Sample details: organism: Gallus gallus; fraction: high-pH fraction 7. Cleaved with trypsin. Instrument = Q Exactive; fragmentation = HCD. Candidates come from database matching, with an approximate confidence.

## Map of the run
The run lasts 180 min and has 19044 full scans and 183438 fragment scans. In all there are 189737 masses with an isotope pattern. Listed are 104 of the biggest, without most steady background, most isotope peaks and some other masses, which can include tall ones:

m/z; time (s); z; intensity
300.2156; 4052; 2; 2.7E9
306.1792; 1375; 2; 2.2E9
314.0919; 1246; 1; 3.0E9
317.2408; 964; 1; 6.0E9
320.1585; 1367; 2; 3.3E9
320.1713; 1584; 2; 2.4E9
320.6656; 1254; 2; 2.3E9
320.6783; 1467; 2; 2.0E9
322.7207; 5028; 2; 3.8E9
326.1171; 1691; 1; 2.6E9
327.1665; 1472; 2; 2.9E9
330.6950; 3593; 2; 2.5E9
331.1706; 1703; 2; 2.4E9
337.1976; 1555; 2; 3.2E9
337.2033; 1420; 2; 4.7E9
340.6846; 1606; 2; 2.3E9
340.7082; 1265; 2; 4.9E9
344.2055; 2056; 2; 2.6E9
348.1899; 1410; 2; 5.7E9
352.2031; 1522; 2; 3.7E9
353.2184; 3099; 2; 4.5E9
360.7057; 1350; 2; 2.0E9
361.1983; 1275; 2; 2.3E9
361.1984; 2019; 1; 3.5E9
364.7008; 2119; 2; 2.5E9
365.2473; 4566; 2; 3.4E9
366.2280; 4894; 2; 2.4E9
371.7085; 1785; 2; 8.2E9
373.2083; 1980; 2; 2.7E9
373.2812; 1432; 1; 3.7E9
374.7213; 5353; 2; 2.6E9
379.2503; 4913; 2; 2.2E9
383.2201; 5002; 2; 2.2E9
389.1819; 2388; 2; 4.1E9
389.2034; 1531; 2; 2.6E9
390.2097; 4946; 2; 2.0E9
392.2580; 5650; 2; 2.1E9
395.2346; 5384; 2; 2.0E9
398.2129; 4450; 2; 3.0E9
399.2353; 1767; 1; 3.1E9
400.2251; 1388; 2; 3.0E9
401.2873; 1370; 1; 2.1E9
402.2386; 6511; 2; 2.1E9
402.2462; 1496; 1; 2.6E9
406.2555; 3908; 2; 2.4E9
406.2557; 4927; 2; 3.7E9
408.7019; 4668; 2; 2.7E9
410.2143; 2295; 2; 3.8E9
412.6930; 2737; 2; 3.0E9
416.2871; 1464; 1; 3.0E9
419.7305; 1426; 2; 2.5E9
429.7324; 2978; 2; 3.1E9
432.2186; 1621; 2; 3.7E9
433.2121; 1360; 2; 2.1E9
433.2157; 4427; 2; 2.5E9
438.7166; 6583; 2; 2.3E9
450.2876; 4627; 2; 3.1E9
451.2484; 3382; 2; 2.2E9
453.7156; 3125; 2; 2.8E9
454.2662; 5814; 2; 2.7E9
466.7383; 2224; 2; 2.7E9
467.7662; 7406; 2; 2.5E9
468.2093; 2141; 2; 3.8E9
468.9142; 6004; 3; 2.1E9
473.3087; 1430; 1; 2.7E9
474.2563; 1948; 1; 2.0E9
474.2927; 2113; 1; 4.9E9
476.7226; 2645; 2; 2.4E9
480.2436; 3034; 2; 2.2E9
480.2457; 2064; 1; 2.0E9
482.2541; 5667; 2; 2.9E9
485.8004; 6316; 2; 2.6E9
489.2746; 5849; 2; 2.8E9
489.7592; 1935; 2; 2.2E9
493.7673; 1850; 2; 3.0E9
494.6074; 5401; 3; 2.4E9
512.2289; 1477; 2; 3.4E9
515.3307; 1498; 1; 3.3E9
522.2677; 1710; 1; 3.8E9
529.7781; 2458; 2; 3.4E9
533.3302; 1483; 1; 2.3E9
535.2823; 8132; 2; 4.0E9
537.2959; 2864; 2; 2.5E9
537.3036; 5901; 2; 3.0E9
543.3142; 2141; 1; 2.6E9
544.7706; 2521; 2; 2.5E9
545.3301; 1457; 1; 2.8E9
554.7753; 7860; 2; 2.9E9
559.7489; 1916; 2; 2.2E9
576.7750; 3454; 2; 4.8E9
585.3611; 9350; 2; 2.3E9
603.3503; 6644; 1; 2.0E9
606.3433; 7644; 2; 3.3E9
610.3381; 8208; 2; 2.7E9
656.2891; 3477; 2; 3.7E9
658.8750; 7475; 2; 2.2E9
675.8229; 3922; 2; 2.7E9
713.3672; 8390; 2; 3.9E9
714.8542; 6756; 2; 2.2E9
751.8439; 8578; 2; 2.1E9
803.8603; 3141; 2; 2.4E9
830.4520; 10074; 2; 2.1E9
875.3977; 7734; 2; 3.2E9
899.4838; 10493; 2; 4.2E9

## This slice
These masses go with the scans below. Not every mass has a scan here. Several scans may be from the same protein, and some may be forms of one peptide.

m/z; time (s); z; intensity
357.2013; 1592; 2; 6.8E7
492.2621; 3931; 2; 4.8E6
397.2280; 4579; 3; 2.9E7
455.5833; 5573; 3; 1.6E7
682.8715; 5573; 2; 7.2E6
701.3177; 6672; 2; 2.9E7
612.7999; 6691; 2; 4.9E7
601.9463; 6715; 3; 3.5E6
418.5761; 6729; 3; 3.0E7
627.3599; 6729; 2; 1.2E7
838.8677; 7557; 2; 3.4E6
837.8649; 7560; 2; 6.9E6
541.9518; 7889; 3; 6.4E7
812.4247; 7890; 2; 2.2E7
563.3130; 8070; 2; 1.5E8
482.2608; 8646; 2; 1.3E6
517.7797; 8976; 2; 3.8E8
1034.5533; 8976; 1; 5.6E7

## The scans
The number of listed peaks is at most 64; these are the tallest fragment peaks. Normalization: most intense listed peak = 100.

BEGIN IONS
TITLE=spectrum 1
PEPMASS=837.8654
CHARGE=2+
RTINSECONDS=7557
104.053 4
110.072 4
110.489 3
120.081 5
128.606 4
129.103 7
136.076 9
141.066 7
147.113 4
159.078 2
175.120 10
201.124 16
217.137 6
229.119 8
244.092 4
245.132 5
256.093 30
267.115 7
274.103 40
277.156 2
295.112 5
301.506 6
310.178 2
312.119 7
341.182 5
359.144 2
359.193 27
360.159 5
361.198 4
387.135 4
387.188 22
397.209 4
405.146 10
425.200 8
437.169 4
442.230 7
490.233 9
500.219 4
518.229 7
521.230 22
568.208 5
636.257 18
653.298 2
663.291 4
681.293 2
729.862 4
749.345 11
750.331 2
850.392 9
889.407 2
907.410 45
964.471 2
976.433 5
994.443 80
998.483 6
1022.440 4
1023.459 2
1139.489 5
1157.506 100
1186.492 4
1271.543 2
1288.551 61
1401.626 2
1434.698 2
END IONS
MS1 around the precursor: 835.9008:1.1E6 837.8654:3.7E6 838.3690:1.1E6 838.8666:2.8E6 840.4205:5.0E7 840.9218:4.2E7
Match: GTDIMYSGTIDC[+57.0215]WR
Confidence: high
Protein: ADP/ATP translocase (SLC25A5, A0A1D5PCU1)
Peak labels:
104.05  imm(M)
136.08  imm(Y)
141.07  b2-H2O
159.08  b2
175.12  y1
201.12  int DI-CO
217.14  int IM-CO
229.12  int DI
245.13  int IM
256.09  b3-H2O
267.12  int MY-CO
274.10  b3
295.11  int MY
359.19  a4
360.16  int DIM
361.20  y2
387.19  b4
490.23  a5
500.22  b5-H2O
518.23  b5
521.23  y3
636.26  y4
653.30  a6
681.29  b6
749.35  y5
850.39  y6
889.41  y7-H2O
907.41  y7
976.43  y8-H2O
994.44  y8
1139.49  y9-H2O
1157.51  y9
1288.55  y10
1401.63  y11

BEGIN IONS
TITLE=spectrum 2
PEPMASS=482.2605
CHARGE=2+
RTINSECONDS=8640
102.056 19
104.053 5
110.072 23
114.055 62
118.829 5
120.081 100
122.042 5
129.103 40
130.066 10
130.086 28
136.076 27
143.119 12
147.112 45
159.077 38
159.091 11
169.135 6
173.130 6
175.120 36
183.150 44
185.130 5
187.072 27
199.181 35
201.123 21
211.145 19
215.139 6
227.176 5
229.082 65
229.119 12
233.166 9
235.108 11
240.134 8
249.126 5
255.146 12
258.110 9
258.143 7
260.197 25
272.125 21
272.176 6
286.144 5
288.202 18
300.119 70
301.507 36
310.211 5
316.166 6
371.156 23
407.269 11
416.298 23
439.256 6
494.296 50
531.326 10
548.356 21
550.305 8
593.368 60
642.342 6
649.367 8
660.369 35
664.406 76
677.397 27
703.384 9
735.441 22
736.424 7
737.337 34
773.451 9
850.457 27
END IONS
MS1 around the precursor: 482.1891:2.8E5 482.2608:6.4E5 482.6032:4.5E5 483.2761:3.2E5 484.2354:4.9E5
Match: [+42.0106]-ADAAVSFLK
Confidence: high
Protein: ADP/ATP translocase (SLC25A5, A0A1D5PCU1)
Peak labels:
114.06  b1
120.08  imm(F)
129.10  y1-H2O
130.09  y1-NH3
147.11  y1
159.08  int DA-CO
187.07  int DA
229.08  b2
235.11  int SF
240.13  int AVS-H2O
258.11  int DAA
258.14  int AVS
260.20  y2
272.13  a3
300.12  b3
371.16  b4
407.27  y3
494.30  y4
593.37  y5
664.41  y6
735.44  y7
850.46  y8

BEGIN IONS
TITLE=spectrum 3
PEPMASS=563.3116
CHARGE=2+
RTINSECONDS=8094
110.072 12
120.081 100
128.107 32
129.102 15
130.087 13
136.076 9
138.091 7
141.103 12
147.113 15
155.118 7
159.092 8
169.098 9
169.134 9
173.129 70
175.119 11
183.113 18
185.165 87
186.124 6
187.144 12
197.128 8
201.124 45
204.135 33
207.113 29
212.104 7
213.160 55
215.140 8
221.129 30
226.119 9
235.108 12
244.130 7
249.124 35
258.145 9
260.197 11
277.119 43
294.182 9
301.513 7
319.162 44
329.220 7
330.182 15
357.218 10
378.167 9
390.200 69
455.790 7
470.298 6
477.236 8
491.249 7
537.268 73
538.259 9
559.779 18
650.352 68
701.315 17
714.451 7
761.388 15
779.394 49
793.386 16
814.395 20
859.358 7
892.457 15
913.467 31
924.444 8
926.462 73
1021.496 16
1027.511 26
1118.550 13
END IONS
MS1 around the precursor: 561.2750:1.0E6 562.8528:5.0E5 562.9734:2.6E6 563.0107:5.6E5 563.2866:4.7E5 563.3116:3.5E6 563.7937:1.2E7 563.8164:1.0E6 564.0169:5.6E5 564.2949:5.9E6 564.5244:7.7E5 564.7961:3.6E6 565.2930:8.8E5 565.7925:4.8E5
Match: VLVLYDEFK
Confidence: fairly high
Protein: a variant or close relative of ADP/ATP translocase (SLC25A5, A0A1D5PCU1)
Peak labels:
120.08  imm(F)
129.10  y1-H2O
130.09  y1-NH3
136.08  imm(Y)
147.11  y1
185.17  a2
213.16  b2
294.18  y2
491.25  int VLYD
701.32  y5
814.40  y6
913.47  y7

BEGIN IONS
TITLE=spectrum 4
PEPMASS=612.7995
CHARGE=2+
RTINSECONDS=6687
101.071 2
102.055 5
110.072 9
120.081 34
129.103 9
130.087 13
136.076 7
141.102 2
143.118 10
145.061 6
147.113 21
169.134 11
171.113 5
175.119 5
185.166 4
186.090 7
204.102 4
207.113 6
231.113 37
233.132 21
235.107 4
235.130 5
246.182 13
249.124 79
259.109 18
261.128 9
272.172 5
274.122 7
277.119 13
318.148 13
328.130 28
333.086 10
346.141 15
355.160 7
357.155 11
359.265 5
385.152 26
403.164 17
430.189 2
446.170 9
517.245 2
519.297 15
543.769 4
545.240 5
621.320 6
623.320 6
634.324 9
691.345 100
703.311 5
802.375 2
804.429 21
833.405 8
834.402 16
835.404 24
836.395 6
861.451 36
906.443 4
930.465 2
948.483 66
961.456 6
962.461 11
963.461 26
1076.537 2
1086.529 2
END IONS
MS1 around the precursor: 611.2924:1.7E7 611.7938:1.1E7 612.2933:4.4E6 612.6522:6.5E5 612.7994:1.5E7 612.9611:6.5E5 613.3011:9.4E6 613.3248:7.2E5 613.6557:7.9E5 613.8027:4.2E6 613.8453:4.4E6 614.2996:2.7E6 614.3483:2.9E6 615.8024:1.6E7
Match: EFSGLGDC[+57.0215]LVK
Confidence: high
Protein: ADP/ATP translocase (SLC25A5, A0A1D5PCU1)
Peak labels:
102.06  a1
120.08  imm(F)
129.10  y1-H2O
130.09  y1-NH3
143.12  int GL-CO
145.06  int SG
147.11  y1
171.11  int GL
207.11  int FS-CO
235.11  int FS
246.18  y2
249.12  a2
259.11  b2-H2O
274.12  int C[+57.0215]L
277.12  b2
333.09  int GDC[+57.0215]
346.14  b3-H2O
359.27  y3
403.16  b4-H2O
446.17  int LGDC[+57.0215]
519.30  y4
634.32  y5
691.35  y6
804.43  y7
861.45  y8
930.47  y9-H2O
948.48  y9

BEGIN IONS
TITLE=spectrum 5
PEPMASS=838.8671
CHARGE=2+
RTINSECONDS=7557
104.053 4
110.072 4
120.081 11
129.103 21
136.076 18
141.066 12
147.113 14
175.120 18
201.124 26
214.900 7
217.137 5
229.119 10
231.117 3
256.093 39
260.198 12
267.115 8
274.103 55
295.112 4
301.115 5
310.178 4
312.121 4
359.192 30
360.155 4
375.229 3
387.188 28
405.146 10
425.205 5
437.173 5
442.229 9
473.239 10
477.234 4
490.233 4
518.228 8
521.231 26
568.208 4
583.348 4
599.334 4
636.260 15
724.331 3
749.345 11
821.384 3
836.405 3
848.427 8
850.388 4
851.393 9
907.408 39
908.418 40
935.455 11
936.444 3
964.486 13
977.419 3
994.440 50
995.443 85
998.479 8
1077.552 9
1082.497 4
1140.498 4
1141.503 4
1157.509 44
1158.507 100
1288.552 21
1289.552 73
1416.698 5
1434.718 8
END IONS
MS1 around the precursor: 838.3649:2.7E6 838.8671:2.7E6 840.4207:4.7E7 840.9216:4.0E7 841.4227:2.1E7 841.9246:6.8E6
Match: GTDIMYSGTIDC[+57.0215]WR with an M+2 precursor
Confidence: high
Protein: ADP/ATP translocase (SLC25A5, A0A1D5PCU1)
Peak labels:
104.05  imm(M)
136.08  imm(Y)
141.07  b2-H2O
175.12  y1
256.09  b3-H2O
274.10  b3
359.19  a4
387.19  b4
490.23  a5
518.23  b5
521.23  y3
636.26  y4
749.35  y5
850.39  y6
851.39  y6 M+1
907.41  y7
908.42  y7 M+1
977.42  y8-NH3
994.44  y8
995.44  y8 M+1
1140.50  y9-NH3
1141.50  y9-NH3 M+1
1157.51  y9
1158.51  y9 M+1
1288.55  y10
1289.55  y10 M+1

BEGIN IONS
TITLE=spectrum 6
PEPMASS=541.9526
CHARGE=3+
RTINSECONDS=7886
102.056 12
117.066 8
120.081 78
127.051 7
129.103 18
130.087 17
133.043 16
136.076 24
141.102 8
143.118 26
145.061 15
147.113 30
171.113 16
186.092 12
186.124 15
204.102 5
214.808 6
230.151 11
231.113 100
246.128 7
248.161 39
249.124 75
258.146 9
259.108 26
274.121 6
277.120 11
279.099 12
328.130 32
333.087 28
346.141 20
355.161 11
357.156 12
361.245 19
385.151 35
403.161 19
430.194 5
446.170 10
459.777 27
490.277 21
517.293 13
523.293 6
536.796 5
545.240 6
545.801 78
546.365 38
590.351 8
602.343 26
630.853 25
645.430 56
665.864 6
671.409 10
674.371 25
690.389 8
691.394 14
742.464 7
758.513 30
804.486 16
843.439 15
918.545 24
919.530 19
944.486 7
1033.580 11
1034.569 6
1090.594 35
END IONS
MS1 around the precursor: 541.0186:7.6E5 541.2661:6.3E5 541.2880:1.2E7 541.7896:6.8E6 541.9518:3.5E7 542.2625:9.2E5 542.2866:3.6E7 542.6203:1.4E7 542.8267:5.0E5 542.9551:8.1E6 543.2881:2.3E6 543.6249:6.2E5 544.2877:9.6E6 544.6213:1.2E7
Against scan 4, this peptide measures about 399.25 Da heavier. The peaks in common include that scan's b2 and y1. Moved by the same mass: scan 4's y2 to 645.43 (y5 here), y3 to 758.51 (y6 here), y4 to 918.55 (y7 here), y5 to 1033.58 (y8 here), y6 to 1090.59 (y9 here).
Match: EFSGLGDC[+57.0215]LVK[+57.0215]ITK
Confidence: fairly high
Protein: a variant or close relative of ADP/ATP translocase (SLC25A5, A0A1D5PCU1)
Peak labels:
102.06  a1
117.07  int SG-CO
120.08  imm(F)
127.05  int SG-H2O
129.10  y1-H2O
130.09  y1-NH3
133.04  imm(C(cam))
143.12  int GL-CO
145.06  int SG
147.11  y1
171.11  int GL
230.15  y2-H2O
246.13  int C[+57.0215]L-CO
248.16  y2
249.12  a2
258.15  int SGL
259.11  b2-H2O
274.12  int C[+57.0215]L
277.12  b2
333.09  int GDC[+57.0215]
346.14  b3-H2O
361.25  y3
403.16  b4-H2O
446.17  int LGDC[+57.0215]
459.78  y7(2+)
517.29  y8(2+)
536.80  y9-H2O(2+)
545.80  y9(2+)
546.37  y4
602.34  y10(2+)
630.85  y11(2+)
645.43  y5
674.37  y12(2+)
758.51  y6
918.55  y7
1033.58  y8
1090.59  y9

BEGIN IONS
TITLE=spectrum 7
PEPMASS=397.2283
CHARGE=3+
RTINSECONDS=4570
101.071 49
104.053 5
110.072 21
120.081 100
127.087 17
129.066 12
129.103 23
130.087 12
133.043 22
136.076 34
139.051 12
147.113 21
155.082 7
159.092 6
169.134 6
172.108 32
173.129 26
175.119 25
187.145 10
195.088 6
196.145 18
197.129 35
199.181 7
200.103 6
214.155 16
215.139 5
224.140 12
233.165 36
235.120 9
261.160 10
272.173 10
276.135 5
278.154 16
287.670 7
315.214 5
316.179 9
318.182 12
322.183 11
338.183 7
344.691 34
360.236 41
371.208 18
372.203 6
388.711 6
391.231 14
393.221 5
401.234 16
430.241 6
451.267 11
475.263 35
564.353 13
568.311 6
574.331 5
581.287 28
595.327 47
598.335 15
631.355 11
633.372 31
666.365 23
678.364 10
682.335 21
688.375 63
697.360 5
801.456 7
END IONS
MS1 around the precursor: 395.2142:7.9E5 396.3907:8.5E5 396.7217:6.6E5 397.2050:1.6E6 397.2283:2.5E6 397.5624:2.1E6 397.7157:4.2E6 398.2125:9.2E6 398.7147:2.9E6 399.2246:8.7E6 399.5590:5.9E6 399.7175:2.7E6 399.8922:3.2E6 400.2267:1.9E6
Match: QIFLGGVDK[+57.0215]R
Confidence: medium
Protein: ADP/ATP translocase (SLC25A5, A0A1D5PCU1) (or a close relative), if the peptide is right
Peak labels:
101.07  a1
120.08  imm(F)
172.11  y2-NH3(2+)
175.12  y1
214.16  a2
224.14  b2-H2O
233.17  int IF-CO
261.16  int IF
287.67  y4(2+)
316.18  y5(2+)
318.18  int FLG
344.69  y6(2+)
360.24  y2
371.21  b3-H2O
401.23  y7(2+)
475.26  y3
574.33  y4
598.34  b6-H2O
631.36  y5
688.38  y6
801.46  y7

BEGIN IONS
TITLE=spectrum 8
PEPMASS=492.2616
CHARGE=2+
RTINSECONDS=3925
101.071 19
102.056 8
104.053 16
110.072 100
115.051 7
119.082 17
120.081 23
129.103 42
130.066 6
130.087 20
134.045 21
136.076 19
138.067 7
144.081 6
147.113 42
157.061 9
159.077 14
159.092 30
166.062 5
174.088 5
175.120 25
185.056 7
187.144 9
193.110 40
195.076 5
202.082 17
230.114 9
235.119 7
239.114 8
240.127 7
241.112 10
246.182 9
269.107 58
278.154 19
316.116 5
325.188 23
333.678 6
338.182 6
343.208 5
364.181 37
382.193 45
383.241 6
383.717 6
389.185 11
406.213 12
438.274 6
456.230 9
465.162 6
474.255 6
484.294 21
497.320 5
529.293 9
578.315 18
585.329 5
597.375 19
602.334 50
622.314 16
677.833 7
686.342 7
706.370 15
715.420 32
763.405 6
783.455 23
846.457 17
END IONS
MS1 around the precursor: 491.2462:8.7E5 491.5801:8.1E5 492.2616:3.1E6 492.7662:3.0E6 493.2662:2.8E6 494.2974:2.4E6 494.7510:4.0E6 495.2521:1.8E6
Match: HMIPVQMK
Confidence: high
Protein: GDP-fucose protein O-fucosyltransferase 3 (FUT10, Q8AWB5)
Peak labels:
101.07  imm(Q)
104.05  imm(M)
110.07  imm(H)
129.10  y1-H2O
130.09  y1-NH3
147.11  y1
240.13  b4(2+)
241.11  a2
269.11  b2
278.15  y2
325.19  int PVQ
364.18  b3-H2O
382.19  b3
389.19  y3-NH3
406.21  y3
438.27  int IPVQ
456.23  int PVQM
578.32  b5
602.33  y5
706.37  b6
715.42  y6
846.46  y7

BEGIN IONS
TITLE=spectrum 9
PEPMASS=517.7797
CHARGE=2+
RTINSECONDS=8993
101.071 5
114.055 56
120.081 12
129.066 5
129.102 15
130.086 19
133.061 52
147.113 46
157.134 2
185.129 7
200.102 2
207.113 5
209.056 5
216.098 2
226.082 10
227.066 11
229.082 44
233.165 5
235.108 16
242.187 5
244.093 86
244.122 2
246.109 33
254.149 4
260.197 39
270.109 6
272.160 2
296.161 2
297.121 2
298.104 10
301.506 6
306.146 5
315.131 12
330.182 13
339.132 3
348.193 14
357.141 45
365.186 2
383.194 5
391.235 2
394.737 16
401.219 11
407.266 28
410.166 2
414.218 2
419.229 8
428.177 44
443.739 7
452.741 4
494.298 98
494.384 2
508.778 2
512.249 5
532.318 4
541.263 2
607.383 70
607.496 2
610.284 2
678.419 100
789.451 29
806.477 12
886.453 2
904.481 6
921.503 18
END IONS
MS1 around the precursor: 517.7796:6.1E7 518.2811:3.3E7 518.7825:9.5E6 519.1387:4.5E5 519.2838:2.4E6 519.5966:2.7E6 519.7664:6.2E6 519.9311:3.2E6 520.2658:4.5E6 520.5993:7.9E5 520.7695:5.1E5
Match: [+42.0106]-ADQAISFLK
Confidence: high
Protein: a variant or close relative of ADP/ATP translocase (SLC25A5, A0A1D5PCU1)
Peak labels:
101.07  imm(Q)
114.06  b1
120.08  imm(F)
129.10  y1-H2O
130.09  y1-NH3
147.11  y1
157.13  int AI-CO
185.13  int AI
200.10  int QA
207.11  int SF-CO
216.10  int DQ-CO
229.08  b2
235.11  int SF
242.19  y2-H2O
244.09  int DQ
254.15  int AIS-H2O
260.20  y2
272.16  int AIS
315.13  int DQA
330.18  int ISF-H2O
339.13  b3-H2O
348.19  int ISF
357.14  b3
394.74  y7-H2O(2+)
407.27  y3
410.17  b4-H2O
419.23  int AISF
428.18  b4
452.74  y8-NH3(2+)
494.30  y4
508.78  precursor-H2O(2+)
541.26  b5
607.38  y5
610.28  b6-H2O
678.42  y6
789.45  y7-NH3
806.48  y7
904.48  y8-NH3
921.50  y8

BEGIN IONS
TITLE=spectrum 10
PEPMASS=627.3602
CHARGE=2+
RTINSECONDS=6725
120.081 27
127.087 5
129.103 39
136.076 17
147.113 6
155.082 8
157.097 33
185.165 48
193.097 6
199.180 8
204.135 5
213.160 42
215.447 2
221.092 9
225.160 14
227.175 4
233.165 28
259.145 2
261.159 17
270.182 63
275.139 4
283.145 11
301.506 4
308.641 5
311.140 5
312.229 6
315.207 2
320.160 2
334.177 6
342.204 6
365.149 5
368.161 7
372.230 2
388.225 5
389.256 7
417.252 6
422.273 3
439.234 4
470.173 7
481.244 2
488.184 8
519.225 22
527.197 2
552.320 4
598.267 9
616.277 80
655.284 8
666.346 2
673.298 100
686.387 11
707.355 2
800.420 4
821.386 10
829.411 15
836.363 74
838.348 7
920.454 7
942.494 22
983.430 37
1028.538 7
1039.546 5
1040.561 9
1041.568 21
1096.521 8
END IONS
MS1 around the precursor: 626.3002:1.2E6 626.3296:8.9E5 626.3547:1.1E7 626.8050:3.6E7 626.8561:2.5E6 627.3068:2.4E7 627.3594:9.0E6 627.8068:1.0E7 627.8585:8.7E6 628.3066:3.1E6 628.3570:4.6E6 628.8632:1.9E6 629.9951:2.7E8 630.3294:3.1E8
Compared with scan 3, this peptide measures about 128.10 Da heavier. The peaks in common include scan 3's b2 and y1. Shifted by that mass: that scan's y2 to 422.27 (y3 here), y5 to 829.41 (y6 here), y6 to 942.49 (y7 here), y7 to 1041.57 (y8 here).
Match: VLVLYDEFKK
Confidence: high
Protein: a variant or close relative of ADP/ATP translocase (SLC25A5, A0A1D5PCU1)
Peak labels:
120.08  imm(F)
129.10  y1-H2O
136.08  imm(Y)
147.11  y1
185.17  a2
213.16  b2
312.23  b3
422.27  y3
666.35  y5
829.41  y6
942.49  y7
1041.57  y8

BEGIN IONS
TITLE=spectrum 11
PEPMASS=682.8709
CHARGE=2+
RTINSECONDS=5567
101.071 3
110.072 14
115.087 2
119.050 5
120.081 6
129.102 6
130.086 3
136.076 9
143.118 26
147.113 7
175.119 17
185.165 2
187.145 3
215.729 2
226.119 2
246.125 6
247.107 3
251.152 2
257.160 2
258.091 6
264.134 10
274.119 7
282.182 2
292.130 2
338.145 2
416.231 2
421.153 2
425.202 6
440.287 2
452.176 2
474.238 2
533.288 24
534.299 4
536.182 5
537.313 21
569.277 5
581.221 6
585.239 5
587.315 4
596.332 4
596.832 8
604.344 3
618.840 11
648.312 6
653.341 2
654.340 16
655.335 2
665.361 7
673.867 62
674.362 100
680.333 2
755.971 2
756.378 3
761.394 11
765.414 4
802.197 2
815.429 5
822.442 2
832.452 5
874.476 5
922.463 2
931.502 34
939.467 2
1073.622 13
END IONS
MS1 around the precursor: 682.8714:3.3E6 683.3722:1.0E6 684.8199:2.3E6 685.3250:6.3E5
Match: QYK[+14.0157]GIIDC[+57.0215]VVR
Confidence: fairly high
Protein: ADP/ATP translocase (SLC25A5, A0A1D5PCU1) (or a close relative)
Peak labels:
101.07  a1
136.08  imm(Y)
175.12  y1
257.16  y2-NH3
264.13  a2
274.12  b2-H2O
292.13  b2
416.23  b3-H2O
474.24  b4-NH3
533.29  y4
537.31  y9(2+)
587.32  b5-NH3
604.34  b5
618.84  y10(2+)
648.31  y5
673.87  precursor-H2O(2+)
674.36  precursor-NH3(2+)
761.39  y6
815.43  b7-NH3
832.45  b7
874.48  y7
931.50  y8
1073.62  y9

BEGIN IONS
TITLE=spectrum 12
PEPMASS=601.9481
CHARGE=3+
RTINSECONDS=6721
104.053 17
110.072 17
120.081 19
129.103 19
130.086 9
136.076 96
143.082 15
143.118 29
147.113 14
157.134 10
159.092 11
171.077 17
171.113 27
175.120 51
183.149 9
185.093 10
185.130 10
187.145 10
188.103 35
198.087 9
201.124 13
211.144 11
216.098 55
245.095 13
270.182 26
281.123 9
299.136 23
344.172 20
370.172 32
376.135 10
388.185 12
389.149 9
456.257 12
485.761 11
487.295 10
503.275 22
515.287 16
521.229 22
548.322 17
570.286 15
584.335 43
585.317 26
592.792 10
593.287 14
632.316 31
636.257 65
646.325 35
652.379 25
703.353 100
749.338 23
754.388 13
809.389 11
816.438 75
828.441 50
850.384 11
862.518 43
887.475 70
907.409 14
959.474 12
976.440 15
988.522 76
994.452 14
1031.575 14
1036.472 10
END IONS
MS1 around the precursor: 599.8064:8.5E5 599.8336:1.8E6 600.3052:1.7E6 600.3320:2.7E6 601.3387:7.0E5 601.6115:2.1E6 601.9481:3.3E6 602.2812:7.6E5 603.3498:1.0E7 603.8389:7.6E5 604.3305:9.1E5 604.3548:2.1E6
Match: KGTDIMYSGTIDC[+57.0215]WR with an M+1 precursor
Confidence: high
Protein: ADP/ATP translocase (SLC25A5, A0A1D5PCU1)
Peak labels:
104.05  imm(M)
136.08  imm(Y)
159.09  imm(W)
175.12  y1
344.17  y2-NH3
389.15  int IDC[+57.0215]
515.29  b5
521.23  y3
636.26  y4
646.33  b6
749.34  y5
809.39  b7
850.38  y6
907.41  y7
976.44  y8-H2O
994.45  y8
1036.47  b10-H2O

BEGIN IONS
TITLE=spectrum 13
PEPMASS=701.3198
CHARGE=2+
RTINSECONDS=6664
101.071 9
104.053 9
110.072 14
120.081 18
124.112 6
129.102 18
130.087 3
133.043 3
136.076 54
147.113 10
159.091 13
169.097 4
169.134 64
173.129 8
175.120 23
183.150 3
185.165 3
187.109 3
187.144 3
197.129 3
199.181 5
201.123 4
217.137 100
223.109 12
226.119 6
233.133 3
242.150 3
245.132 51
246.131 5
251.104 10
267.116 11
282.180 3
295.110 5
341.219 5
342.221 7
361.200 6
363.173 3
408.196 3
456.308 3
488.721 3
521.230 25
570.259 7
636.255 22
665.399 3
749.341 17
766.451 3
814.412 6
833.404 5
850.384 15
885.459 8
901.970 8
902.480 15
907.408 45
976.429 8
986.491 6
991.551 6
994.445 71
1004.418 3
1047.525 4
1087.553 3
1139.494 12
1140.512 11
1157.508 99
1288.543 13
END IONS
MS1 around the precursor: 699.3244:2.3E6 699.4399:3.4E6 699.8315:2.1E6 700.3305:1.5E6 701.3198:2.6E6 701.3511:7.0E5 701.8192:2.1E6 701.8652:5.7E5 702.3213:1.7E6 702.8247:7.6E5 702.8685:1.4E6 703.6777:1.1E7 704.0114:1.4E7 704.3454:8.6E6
Compared with scan 1, the neutral mass is about 273.09 Da lighter. Recurring here: that scan's y3, y4, y5, y6, y7, y8, y9 and y10. Shifted by that mass: that scan's b5 to 245.13 (b2 here), b6 to 408.20 (b3 here).
Match: IMYSGTIDC[+57.0215]WR
Confidence: high
Protein: ADP/ATP translocase (SLC25A5, A0A1D5PCU1)
Peak labels:
104.05  imm(M)
133.04  imm(C(cam))
136.08  imm(Y)
159.09  imm(W)
175.12  y1
217.14  a2
223.11  int YS-CO
245.13  b2
251.10  int YS
267.12  int MY-CO
295.11  int MY
361.20  y2
408.20  b3
488.72  y8-H2O(2+)
521.23  y3
570.26  y9-H2O(2+)
636.26  y4
749.34  y5
850.38  y6
907.41  y7
976.43  y8-H2O
994.45  y8
1139.49  y9-H2O
1157.51  y9
1288.54  y10

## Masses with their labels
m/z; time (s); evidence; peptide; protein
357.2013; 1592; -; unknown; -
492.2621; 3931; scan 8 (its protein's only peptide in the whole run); HMIPVQMK; FUT10 (rests on one peptide)
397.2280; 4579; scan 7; QIFLGGVDK[+57.0215]R (uncertain); SLC25A5 (or a close relative), if the peptide is right
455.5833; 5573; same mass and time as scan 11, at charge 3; QYK[+14.0157]GIIDC[+57.0215]VVR; SLC25A5 (or a close relative)
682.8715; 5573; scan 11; QYK[+14.0157]GIIDC[+57.0215]VVR; SLC25A5 (or a close relative)
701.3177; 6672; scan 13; IMYSGTIDC[+57.0215]WR; SLC25A5
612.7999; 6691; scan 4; EFSGLGDC[+57.0215]LVK; SLC25A5
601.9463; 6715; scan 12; KGTDIMYSGTIDC[+57.0215]WR with an M+1 precursor; SLC25A5
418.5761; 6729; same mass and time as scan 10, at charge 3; VLVLYDEFKK; a variant or close relative of SLC25A5
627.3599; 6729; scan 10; VLVLYDEFKK; a variant or close relative of SLC25A5
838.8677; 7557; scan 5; GTDIMYSGTIDC[+57.0215]WR with an M+2 precursor; SLC25A5
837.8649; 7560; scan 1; GTDIMYSGTIDC[+57.0215]WR; SLC25A5
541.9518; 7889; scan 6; EFSGLGDC[+57.0215]LVK[+57.0215]ITK; a variant or close relative of SLC25A5
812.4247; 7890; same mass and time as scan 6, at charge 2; EFSGLGDC[+57.0215]LVK[+57.0215]ITK; a variant or close relative of SLC25A5
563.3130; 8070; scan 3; VLVLYDEFK; a variant or close relative of SLC25A5
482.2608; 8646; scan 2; [+42.0106]-ADAAVSFLK; SLC25A5
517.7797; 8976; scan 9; [+42.0106]-ADQAISFLK; a variant or close relative of SLC25A5
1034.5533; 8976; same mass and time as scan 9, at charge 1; [+42.0106]-ADQAISFLK; a variant or close relative of SLC25A5

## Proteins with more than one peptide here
- Scans 1, 2, 3, 4, 5, 6, 9, 10, 11, 12 and 13: 10 peptides of ADP/ATP translocase (SLC25A5, A0A1D5PCU1) or of its close relatives. Scan 7 may belong here too.